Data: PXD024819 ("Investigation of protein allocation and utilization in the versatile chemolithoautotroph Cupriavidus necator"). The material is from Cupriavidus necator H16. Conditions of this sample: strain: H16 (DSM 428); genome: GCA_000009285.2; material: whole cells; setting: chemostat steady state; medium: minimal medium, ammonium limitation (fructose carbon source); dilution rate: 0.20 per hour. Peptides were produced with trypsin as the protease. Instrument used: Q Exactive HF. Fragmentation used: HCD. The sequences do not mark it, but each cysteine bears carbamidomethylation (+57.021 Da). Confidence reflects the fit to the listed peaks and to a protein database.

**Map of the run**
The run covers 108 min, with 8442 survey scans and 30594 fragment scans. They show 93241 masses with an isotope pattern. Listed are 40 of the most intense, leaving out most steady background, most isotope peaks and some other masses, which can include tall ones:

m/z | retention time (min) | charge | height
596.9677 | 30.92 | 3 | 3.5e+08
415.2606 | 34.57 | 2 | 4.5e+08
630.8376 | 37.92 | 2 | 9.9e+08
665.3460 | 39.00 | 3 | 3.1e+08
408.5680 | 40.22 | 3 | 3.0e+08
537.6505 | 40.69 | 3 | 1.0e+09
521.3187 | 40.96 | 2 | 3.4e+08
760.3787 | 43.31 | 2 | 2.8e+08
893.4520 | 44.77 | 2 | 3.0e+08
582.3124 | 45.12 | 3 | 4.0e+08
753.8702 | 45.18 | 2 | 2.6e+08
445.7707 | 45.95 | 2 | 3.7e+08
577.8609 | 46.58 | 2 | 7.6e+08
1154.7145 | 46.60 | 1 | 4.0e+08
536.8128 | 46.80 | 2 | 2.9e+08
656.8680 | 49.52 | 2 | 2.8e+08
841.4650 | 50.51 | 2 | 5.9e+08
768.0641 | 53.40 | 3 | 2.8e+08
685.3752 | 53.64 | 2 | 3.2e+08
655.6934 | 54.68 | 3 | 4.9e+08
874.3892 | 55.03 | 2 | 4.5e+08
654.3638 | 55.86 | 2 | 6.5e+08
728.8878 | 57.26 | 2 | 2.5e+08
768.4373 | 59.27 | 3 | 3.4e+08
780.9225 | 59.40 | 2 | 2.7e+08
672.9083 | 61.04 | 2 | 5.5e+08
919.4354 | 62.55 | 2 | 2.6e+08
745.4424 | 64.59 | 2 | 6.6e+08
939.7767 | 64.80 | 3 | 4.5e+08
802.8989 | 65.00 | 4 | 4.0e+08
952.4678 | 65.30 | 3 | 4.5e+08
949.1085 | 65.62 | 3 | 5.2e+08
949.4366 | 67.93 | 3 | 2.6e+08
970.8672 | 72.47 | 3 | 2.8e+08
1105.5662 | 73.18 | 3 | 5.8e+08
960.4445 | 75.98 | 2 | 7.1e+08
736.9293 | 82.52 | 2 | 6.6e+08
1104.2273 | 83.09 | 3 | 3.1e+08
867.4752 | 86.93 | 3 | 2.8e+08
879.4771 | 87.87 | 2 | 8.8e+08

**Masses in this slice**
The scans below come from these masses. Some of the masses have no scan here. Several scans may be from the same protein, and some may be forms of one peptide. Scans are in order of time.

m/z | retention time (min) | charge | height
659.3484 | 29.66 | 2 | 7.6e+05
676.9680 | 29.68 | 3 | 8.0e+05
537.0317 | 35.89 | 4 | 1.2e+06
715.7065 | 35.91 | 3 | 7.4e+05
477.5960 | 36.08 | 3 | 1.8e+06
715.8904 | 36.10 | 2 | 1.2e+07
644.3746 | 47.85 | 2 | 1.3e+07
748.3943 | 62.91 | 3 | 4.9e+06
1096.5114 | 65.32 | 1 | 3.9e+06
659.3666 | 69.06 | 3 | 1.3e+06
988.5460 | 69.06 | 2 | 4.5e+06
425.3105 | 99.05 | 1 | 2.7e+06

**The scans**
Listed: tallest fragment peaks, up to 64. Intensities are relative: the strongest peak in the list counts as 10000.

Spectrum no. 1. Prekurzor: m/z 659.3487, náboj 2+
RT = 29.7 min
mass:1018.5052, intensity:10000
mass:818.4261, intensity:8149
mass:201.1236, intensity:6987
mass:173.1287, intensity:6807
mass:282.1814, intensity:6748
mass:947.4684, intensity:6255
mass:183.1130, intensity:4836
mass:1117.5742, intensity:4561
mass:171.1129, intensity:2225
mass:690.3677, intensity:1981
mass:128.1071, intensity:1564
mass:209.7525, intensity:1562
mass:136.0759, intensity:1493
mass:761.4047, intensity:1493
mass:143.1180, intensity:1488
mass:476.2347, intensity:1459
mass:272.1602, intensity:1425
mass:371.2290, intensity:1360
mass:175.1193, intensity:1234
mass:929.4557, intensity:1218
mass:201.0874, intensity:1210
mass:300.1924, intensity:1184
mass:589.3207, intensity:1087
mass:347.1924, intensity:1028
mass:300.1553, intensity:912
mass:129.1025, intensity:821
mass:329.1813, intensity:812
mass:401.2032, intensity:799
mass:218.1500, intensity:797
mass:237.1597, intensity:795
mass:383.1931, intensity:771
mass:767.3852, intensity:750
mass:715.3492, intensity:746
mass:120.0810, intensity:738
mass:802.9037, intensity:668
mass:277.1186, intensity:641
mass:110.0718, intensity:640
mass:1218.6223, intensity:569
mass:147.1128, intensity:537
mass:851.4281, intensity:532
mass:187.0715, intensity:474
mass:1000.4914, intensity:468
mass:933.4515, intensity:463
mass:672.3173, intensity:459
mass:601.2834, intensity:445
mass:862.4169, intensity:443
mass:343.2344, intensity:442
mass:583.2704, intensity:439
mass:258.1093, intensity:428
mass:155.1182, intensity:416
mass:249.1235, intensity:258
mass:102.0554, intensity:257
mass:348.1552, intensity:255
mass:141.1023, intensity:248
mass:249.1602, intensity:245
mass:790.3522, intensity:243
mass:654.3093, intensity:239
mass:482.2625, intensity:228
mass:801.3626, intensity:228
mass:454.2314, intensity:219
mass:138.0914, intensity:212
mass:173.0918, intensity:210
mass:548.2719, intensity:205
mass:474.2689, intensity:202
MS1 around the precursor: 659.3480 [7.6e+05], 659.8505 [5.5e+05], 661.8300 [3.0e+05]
Peaks accounted for: {"147.11": "y1", "218.15": "y2", "347.19": "y3", "476.23": "y4", "589.32": "y5", "690.37": "y6", "761.40": "y7", "818.43": "y8", "947.47": "y9", "1018.51": "y10", "1117.57": "y11", "1218.62": "y12", "201.12": "b2", "300.19": "b3", "371.23": "b4", "129.10": "y1-H2O", "329.18": "y3-H2O", "401.20": "y8-NH3++", "929.46": "y9-H2O", "1000.49": "y10-H2O", "183.11": "b2-H2O", "282.18": "b3-H2O", "482.26": "b5-H2O", "173.13": "a2", "343.23": "a4", "143.12": "internal VA-CO", "171.11": "internal VA", "173.09": "internal AT", "187.07": "internal EG", "201.09": "internal AE", "258.11": "internal AEG", "272.16": "internal TVA", "300.16": "internal VAE", "102.06": "immonium E"}
Best hit: VTVAEGATLEEAK
Match confidence: high, 99%
Close rivals: none close
Source protein: Inosine-5'-monophosphate dehydrogenase (guaB, Q0KA41)

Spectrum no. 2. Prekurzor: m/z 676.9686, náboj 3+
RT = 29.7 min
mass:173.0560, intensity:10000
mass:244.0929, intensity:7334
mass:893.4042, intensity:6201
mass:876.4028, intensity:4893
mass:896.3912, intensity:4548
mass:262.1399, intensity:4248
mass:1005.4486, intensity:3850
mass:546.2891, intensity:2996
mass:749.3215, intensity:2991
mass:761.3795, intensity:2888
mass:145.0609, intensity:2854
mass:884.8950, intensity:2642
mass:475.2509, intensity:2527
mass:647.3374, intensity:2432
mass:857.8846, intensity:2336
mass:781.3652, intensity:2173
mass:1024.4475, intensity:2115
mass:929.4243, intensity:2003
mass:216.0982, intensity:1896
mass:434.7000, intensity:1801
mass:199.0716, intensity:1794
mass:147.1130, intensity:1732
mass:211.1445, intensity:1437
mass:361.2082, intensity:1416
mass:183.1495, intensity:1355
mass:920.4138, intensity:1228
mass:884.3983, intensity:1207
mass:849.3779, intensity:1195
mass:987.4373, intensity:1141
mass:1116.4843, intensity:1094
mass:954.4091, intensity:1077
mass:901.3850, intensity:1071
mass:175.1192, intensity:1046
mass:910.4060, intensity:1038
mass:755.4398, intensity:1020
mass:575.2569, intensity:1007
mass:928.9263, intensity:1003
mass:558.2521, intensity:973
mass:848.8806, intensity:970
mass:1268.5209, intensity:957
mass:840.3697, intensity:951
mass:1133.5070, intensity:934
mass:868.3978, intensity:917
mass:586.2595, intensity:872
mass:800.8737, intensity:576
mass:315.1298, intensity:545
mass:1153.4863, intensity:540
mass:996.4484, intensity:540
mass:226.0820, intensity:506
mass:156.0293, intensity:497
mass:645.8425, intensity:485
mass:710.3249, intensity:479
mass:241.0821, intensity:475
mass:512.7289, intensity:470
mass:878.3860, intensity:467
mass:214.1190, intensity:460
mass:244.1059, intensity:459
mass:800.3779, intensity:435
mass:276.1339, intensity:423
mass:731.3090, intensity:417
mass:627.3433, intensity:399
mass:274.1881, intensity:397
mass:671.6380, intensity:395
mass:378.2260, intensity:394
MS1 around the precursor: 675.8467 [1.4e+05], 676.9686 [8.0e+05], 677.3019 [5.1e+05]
Peaks accounted for: {"147.11": "y1", "262.14": "y2", "361.21": "y3", "475.25": "y4", "546.29": "y5", "647.34": "y6", "761.38": "y7", "876.40": "y8", "1005.45": "y9", "1133.51": "y10", "800.38": "y13++", "857.88": "y14++", "893.40": "y15++", "928.93": "y16++", "173.06": "b2", "244.09": "b3", "315.13": "b4", "586.26": "b6", "749.32": "b7", "896.39": "b8", "1024.45": "b9", "512.73": "b9++", "1153.49": "b10", "1268.52": "b11", "987.44": "y9-H2O", "1116.48": "y10-NH3", "558.25": "y10-H2O++", "848.88": "y14-H2O++", "849.38": "y14-NH3++", "884.90": "y15-NH3++", "920.41": "y16-NH3++", "226.08": "b3-H2O", "731.31": "b7-H2O", "878.39": "b8-H2O", "145.06": "a2", "216.10": "a3", "868.40": "a8", "996.45": "a9", "214.12": "internal NV", "276.13": "internal FQ", "800.87": "y13++ isotope", "929.42": "y16++ isotope"}
Best hit: DGAADRYFQEDNTANVDK
Match confidence: high, 99%
Close rivals: none close
Source protein: Inosine-5'-monophosphate dehydrogenase (guaB, Q0KA41)

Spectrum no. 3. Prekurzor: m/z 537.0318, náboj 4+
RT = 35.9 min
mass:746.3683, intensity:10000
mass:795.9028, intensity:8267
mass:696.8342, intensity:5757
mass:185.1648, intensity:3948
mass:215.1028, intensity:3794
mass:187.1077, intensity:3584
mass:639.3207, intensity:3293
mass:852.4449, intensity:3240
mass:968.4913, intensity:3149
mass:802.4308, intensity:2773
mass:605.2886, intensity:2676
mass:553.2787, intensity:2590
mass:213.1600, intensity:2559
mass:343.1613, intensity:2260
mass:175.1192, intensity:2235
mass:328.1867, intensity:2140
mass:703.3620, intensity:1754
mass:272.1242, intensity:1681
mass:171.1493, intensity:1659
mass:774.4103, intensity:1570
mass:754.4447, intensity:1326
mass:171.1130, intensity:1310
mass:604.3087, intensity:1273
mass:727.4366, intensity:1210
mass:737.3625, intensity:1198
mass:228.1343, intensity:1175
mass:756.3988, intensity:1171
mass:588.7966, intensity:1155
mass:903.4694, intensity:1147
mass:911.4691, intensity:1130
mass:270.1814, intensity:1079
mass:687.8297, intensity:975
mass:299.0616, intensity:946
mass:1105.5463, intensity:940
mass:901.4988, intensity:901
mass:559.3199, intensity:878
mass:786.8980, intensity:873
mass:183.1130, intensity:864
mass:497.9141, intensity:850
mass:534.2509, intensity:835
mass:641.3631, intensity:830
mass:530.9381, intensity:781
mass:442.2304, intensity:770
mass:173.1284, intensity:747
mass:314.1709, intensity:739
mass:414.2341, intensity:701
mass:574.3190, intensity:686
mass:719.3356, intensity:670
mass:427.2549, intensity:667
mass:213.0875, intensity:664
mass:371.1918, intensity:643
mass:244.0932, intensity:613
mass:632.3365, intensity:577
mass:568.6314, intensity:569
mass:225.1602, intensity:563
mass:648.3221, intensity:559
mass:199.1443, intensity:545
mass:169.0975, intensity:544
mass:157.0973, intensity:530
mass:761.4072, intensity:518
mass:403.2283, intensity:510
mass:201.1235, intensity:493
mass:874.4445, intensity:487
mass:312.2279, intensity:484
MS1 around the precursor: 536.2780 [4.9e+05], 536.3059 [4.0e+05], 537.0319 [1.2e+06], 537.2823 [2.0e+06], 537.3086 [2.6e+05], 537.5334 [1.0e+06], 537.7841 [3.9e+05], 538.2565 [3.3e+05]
Peaks accounted for: {"175.12": "y1", "403.23": "y3", "559.32": "y5", "774.41": "y7", "911.47": "y8", "968.49": "y9", "1105.55": "y10", "553.28": "y10++", "588.80": "y11++", "639.32": "y12++", "696.83": "y13++", "746.37": "y14++", "497.91": "y14+++", "795.90": "y15++", "530.94": "y15+++", "852.44": "y16++", "568.63": "y16+++", "228.13": "b3", "343.16": "b4", "442.23": "b5", "756.40": "y7-H2O", "687.83": "y13-H2O++", "737.36": "y14-H2O++", "786.90": "y15-H2O++", "414.23": "a5", "157.10": "internal GV", "171.15": "internal VV-CO", "185.16": "internal VI-CO", "187.11": "internal VD-CO", "199.14": "internal VV", "213.16": "internal VI", "215.10": "internal VD", "272.12": "internal GVD", "312.23": "internal VIV", "314.17": "internal VDV", "328.19": "internal DVI", "371.19": "internal GVDV", "427.25": "internal VDVI"}
Best hit: AGVDVIVVDTAHGHSQGVLDR
Match confidence: high, 99%
Close rivals: none close
Source protein: Inosine-5'-monophosphate dehydrogenase (guaB, Q0KA41)
Likely co-fragmented peptide: GLVVEAQLDK/2 at m/z 536.31, with b2 171.11, b3 270.18, y5 574.32, y6 703.36, y7 802.43, y8 901.50

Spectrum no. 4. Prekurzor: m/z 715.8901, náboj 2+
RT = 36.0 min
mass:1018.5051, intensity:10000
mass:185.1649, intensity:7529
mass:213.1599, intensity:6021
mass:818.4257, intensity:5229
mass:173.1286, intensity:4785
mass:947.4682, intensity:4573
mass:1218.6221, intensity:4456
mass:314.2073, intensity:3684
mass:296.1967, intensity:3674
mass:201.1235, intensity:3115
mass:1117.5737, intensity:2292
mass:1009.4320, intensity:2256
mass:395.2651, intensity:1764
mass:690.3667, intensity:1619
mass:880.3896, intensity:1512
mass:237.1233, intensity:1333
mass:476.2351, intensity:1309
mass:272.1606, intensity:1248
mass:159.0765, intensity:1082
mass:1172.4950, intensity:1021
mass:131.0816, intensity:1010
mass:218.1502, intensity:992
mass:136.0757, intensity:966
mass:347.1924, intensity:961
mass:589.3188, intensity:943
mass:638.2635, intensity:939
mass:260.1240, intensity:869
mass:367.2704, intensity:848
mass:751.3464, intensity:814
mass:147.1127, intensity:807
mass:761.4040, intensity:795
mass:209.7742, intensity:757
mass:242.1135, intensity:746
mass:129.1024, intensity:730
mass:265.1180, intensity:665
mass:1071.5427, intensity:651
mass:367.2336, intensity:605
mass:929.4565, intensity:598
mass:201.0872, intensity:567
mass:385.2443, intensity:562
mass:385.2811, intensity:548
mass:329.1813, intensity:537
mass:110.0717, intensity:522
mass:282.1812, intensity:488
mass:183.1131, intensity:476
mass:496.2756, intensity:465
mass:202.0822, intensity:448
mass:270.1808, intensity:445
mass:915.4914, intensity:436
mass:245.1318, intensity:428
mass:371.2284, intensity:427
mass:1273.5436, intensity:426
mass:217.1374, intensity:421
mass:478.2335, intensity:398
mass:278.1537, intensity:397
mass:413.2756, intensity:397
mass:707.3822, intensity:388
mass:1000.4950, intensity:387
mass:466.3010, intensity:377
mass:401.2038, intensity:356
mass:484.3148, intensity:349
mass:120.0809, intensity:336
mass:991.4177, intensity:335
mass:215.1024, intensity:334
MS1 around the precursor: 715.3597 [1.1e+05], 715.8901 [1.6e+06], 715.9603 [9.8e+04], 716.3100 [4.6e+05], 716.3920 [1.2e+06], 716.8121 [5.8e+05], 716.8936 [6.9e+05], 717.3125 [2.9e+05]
Relative to scan 1, the neutral mass is about 113.08 Da heavier. The peaks in common include scan 1's y5, y6, y7, y8, y9, y10, y11 and y12. Moved by the same mass: that scan's b2 to 314.21 (b3 here), b3 to 413.28 (b4 here), b4 to 484.31 (b5 here).
Peaks accounted for: {"147.11": "y1", "218.15": "y2", "347.19": "y3", "476.24": "y4", "589.32": "y5", "690.37": "y6", "761.40": "y7", "818.43": "y8", "947.47": "y9", "1018.51": "y10", "1117.57": "y11", "1218.62": "y12", "213.16": "b2", "314.21": "b3", "413.28": "b4", "484.31": "b5", "129.10": "y1-H2O", "201.12": "y2-NH3", "329.18": "y3-H2O", "401.20": "y8-NH3++", "929.46": "y9-H2O", "1000.50": "y10-H2O", "296.20": "b3-H2O", "395.27": "b4-H2O", "466.30": "b5-H2O", "185.16": "a2", "385.28": "a4", "707.38": "precursor-NH3++", "201.09": "internal AE", "272.16": "internal TVA", "371.23": "internal VTVA"}
Best hit: LVTVAEGATLEEAK
Match confidence: high, 99%
Close rivals: none close
Source protein: Inosine-5'-monophosphate dehydrogenase (guaB, Q0KA41)
Likely co-fragmented peptide: SATYEEICAEMK/2 at m/z 716.31, with b2 159.08, b3 260.12, y2 278.15, y4 478.23, y5 638.26, y6 751.35, y7 880.39, y8 1009.43, y9 1172.50, y10 1273.54

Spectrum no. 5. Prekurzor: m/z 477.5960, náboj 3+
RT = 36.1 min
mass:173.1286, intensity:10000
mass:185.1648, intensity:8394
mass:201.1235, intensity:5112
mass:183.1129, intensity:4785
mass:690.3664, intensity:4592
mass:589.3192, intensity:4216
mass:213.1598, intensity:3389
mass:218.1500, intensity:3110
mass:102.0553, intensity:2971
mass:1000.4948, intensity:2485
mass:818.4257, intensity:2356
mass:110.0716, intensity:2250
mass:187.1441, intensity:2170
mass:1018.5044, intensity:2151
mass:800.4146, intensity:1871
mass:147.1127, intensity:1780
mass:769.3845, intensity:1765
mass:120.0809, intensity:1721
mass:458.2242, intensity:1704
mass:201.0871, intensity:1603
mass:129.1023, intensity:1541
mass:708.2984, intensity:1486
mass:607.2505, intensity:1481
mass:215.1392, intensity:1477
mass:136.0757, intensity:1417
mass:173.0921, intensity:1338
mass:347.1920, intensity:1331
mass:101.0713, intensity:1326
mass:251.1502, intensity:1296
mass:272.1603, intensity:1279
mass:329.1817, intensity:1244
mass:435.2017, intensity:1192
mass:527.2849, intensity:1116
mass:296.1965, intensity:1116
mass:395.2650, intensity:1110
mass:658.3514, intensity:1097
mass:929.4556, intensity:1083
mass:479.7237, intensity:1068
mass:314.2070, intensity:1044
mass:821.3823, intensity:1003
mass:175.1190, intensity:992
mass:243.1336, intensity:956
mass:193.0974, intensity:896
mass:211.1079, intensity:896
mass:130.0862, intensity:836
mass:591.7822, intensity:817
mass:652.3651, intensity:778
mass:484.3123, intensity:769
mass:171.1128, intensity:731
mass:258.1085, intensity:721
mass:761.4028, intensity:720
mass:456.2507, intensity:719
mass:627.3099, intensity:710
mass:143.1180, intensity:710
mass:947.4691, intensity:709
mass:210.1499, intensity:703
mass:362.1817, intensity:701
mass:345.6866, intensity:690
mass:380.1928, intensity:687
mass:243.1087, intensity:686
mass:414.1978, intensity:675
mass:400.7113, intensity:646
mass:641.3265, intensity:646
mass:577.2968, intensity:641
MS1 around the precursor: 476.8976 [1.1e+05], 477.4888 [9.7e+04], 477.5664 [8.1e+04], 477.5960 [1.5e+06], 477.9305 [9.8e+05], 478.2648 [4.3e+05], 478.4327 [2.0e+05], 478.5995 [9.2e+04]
Same neutral mass as scan 4, in a different charge state and at about the same time. The peaks in common include that scan's y2, y3, y5, y6, y7, y8, y9 and y10.
Peaks accounted for: {"147.11": "y1", "218.15": "y2", "347.19": "y3", "589.32": "y5", "690.37": "y6", "345.69": "y6++", "761.40": "y7", "818.43": "y8", "947.47": "y9", "1018.50": "y10", "213.16": "b2", "314.21": "b3", "484.31": "b5", "129.10": "y1-H2O", "130.09": "y1-NH3", "201.12": "y2-NH3", "329.18": "y3-H2O", "458.22": "y4-H2O", "800.41": "y8-H2O", "400.71": "y8-H2O++", "929.46": "y9-H2O", "1000.49": "y10-H2O", "296.20": "b3-H2O", "395.27": "b4-H2O", "652.37": "b7-H2O", "185.16": "a2", "143.12": "internal VA-CO", "171.11": "internal VA", "173.09": "internal AT", "187.14": "internal TL-CO", "201.09": "internal AE", "215.14": "internal TL", "243.13": "internal LE", "258.11": "internal AEG", "272.16": "internal TVA", "102.06": "immonium E"}
Best hit: LVTVAEGATLEEAK
Match confidence: high, 99%
Close rivals: none close
Source protein: Inosine-5'-monophosphate dehydrogenase (guaB, Q0KA41)

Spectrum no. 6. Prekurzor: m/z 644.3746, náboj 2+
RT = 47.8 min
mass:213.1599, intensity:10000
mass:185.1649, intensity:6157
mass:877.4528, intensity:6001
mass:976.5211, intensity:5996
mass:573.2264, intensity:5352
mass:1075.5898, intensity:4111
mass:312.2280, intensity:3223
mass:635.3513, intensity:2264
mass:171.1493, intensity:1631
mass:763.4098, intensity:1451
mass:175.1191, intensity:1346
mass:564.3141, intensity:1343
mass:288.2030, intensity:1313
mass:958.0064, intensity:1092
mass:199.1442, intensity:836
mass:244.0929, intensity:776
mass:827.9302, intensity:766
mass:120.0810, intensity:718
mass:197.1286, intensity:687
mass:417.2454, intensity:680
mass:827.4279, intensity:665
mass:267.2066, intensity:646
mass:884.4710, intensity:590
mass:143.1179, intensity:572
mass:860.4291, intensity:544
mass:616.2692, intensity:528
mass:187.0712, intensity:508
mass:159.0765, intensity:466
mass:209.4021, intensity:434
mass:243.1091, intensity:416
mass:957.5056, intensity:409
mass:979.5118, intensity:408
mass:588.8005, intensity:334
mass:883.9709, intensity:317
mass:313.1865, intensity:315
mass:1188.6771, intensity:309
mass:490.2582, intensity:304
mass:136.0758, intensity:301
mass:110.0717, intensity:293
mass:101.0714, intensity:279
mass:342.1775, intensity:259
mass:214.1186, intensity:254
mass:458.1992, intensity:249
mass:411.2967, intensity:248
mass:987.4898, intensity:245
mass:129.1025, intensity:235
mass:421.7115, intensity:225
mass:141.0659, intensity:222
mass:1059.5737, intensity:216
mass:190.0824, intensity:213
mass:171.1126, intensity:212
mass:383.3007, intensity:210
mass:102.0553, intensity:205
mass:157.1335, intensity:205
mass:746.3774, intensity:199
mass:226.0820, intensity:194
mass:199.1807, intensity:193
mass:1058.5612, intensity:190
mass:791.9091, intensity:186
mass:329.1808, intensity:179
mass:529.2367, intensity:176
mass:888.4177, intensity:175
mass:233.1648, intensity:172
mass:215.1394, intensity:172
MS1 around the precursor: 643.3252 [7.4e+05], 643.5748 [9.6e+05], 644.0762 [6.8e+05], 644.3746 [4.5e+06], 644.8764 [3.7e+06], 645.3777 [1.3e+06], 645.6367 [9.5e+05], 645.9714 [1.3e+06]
Peaks accounted for: {"175.12": "y1", "288.20": "y2", "417.25": "y3", "564.31": "y4", "635.35": "y5", "763.41": "y6", "877.45": "y7", "976.52": "y8", "1075.59": "y9", "1188.68": "y10", "213.16": "b2", "312.23": "b3", "411.30": "b4", "746.38": "y6-NH3", "860.43": "y7-NH3", "1058.56": "y9-NH3", "185.16": "a2", "383.30": "a4", "171.15": "internal VV-CO", "199.14": "internal VV", "214.12": "internal VN", "243.11": "internal NQ", "313.19": "internal VVN", "342.18": "internal VNQ", "101.07": "immonium Q", "102.06": "immonium E", "120.08": "immonium F", "1059.57": "y9-NH3 isotope"}
Best hit: VLVVNQAFELR
Match confidence: high, 99%
Close rivals: none close
Source protein: Inosine-5'-monophosphate dehydrogenase (guaB, Q0KA41)

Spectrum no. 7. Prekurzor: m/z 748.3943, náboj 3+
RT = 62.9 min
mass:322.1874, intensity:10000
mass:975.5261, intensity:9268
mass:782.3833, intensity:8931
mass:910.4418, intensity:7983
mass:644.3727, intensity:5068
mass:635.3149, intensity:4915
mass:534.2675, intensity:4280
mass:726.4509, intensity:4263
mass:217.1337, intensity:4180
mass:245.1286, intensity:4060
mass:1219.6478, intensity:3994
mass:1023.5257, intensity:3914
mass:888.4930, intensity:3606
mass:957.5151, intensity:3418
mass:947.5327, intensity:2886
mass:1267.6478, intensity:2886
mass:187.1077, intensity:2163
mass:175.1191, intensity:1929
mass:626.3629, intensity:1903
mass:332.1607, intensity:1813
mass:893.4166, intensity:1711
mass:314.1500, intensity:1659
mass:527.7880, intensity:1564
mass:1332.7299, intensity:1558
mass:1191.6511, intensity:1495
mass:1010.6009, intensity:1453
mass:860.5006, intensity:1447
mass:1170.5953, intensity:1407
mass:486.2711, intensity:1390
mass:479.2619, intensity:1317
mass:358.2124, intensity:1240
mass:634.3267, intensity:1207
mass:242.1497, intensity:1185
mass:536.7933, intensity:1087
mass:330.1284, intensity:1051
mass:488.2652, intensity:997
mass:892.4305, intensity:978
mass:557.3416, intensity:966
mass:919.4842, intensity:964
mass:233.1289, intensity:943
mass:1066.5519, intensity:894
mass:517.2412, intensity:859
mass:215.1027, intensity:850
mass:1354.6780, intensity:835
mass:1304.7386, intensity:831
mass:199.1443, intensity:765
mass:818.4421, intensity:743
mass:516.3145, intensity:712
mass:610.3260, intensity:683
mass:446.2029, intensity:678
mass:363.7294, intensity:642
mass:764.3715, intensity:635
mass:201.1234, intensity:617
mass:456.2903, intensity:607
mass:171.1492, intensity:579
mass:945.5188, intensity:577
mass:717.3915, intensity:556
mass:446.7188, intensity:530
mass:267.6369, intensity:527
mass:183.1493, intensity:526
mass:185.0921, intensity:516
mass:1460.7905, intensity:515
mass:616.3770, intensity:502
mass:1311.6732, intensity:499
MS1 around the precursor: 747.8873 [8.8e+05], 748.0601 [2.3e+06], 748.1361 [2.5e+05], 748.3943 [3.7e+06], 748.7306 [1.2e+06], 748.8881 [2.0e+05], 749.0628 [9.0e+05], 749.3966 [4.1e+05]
Peaks accounted for: {"175.12": "y1", "322.19": "y2", "534.27": "y4", "267.64": "y4++", "635.31": "y5", "782.38": "y6", "910.44": "y7", "1023.53": "y8", "1170.60": "y9", "1267.65": "y10", "634.33": "y10++", "1354.68": "y11", "456.29": "b4", "557.34": "b5", "644.37": "b6", "888.49": "b8", "975.53": "b9", "488.27": "b9++", "536.79": "b10++", "1219.65": "b11", "610.33": "b11++", "1332.73": "b12", "1460.79": "b13", "517.24": "y4-NH3", "764.37": "y6-H2O", "892.43": "y7-H2O", "893.42": "y7-NH3", "446.72": "y7-H2O++", "626.36": "b6-H2O", "957.52": "b9-H2O", "479.26": "b9-H2O++", "527.79": "b10-H2O++", "616.38": "a6", "860.50": "a8", "947.53": "a9", "1191.65": "a11", "1304.74": "a12", "185.09": "internal SP", "187.11": "internal SV", "201.12": "internal LS", "217.13": "internal PF-CO", "242.15": "internal LQ", "245.13": "internal PF", "314.15": "internal SPF-H2O", "332.16": "internal SPF", "358.21": "internal PFL", "486.27": "internal PFLQ"}
Best hit: RLSVTSPFSPFLQFTPDFR via the M+1 peak
Match confidence: high, 99%
Close rivals: none close
Source protein: YncE family protein (H16_B1303, Q0K1N1)

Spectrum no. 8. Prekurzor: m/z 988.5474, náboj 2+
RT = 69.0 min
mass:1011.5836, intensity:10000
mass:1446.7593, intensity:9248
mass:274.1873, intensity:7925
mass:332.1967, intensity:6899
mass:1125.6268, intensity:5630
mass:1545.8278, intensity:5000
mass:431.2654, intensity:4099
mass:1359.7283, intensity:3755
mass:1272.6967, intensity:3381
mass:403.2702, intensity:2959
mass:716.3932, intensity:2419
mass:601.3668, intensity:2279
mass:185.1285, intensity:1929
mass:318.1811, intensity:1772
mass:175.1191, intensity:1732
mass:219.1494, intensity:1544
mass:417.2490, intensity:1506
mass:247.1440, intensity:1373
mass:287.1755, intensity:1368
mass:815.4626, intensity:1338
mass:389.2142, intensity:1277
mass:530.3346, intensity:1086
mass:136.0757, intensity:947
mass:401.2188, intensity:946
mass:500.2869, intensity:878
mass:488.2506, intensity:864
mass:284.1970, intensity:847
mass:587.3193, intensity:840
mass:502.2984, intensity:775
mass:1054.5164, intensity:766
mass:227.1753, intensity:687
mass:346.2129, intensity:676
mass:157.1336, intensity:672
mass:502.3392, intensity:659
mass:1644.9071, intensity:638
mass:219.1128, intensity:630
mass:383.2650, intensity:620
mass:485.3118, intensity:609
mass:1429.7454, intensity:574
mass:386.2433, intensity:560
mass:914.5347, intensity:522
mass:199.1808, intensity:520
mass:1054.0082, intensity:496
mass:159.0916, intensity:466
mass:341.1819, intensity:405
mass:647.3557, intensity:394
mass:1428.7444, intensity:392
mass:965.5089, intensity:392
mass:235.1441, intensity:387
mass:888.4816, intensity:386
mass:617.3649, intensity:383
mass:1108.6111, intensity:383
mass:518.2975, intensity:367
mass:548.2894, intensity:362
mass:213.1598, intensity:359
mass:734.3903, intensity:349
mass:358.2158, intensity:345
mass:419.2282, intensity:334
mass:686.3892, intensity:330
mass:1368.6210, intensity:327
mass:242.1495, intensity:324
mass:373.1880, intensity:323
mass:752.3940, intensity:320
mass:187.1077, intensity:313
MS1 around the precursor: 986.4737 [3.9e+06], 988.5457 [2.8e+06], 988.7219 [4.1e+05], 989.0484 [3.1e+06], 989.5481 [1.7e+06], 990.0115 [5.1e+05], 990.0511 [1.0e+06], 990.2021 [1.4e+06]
Peaks accounted for: {"175.12": "y1", "274.19": "y2", "389.21": "y3", "502.30": "y4", "601.37": "y5", "716.39": "y6", "815.46": "y7", "914.53": "y8", "1011.58": "y9", "1125.63": "y10", "1272.70": "y11", "1359.73": "y12", "1446.76": "y13", "1545.83": "y14", "1644.91": "y15", "185.13": "b2", "332.20": "b3", "431.27": "b4", "530.33": "b5", "617.36": "b6", "965.51": "b9", "1428.74": "y13-H2O", "1429.75": "y13-NH3", "686.39": "b7-H2O", "157.13": "a2", "403.27": "a4", "502.34": "a5", "187.11": "internal VS", "213.16": "internal VI", "219.11": "internal AF", "219.15": "internal FV-CO", "247.14": "internal FV", "318.18": "internal AFV", "346.21": "internal FVV", "417.25": "internal AFVV"}
Best hit: LAFVVSSFNPVVDVIDVR
Match confidence: high, 99%
Close rivals: none close
Source protein: YncE family protein (H16_B1303, Q0K1N1)

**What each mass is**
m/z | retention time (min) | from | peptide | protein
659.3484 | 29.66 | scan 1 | VTVAEGATLEEAK | guaB
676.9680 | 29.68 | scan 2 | DGAADRYFQEDNTANVDK | guaB
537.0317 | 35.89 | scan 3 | AGVDVIVVDTAHGHSQGVLDR | guaB
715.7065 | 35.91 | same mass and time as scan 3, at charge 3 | AGVDVIVVDTAHGHSQGVLDR | guaB
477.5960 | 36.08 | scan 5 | LVTVAEGATLEEAK | guaB
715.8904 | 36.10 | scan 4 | LVTVAEGATLEEAK | guaB
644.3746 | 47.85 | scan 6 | VLVVNQAFELR | guaB
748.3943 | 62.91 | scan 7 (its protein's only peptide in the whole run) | RLSVTSPFSPFLQFTPDFR via the M+1 peak | YncE family protein (Q0K1N1) (rests on one peptide)
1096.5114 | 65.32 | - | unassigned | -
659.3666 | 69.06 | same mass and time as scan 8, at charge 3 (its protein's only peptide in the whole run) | LAFVVSSFNPVVDVIDVR | YncE family protein (Q0K1N1) (rests on one peptide)
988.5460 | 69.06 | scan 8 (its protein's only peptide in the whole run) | LAFVVSSFNPVVDVIDVR | YncE family protein (Q0K1N1) (rests on one peptide)
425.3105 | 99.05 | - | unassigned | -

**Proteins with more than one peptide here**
- Scans 1, 2, 3, 4, 5 and 6: 5 peptides of Inosine-5'-monophosphate dehydrogenase (guaB, Q0KA41). These scans cover residues 157-170, 181-191, 238-258 and 394-411 of its 487 residues.
- Scans 7 and 8: 2 peptides of YncE family protein (H16_B1303, Q0K1N1). These scans cover residues 164-181 and 188-206 of its 459 residues.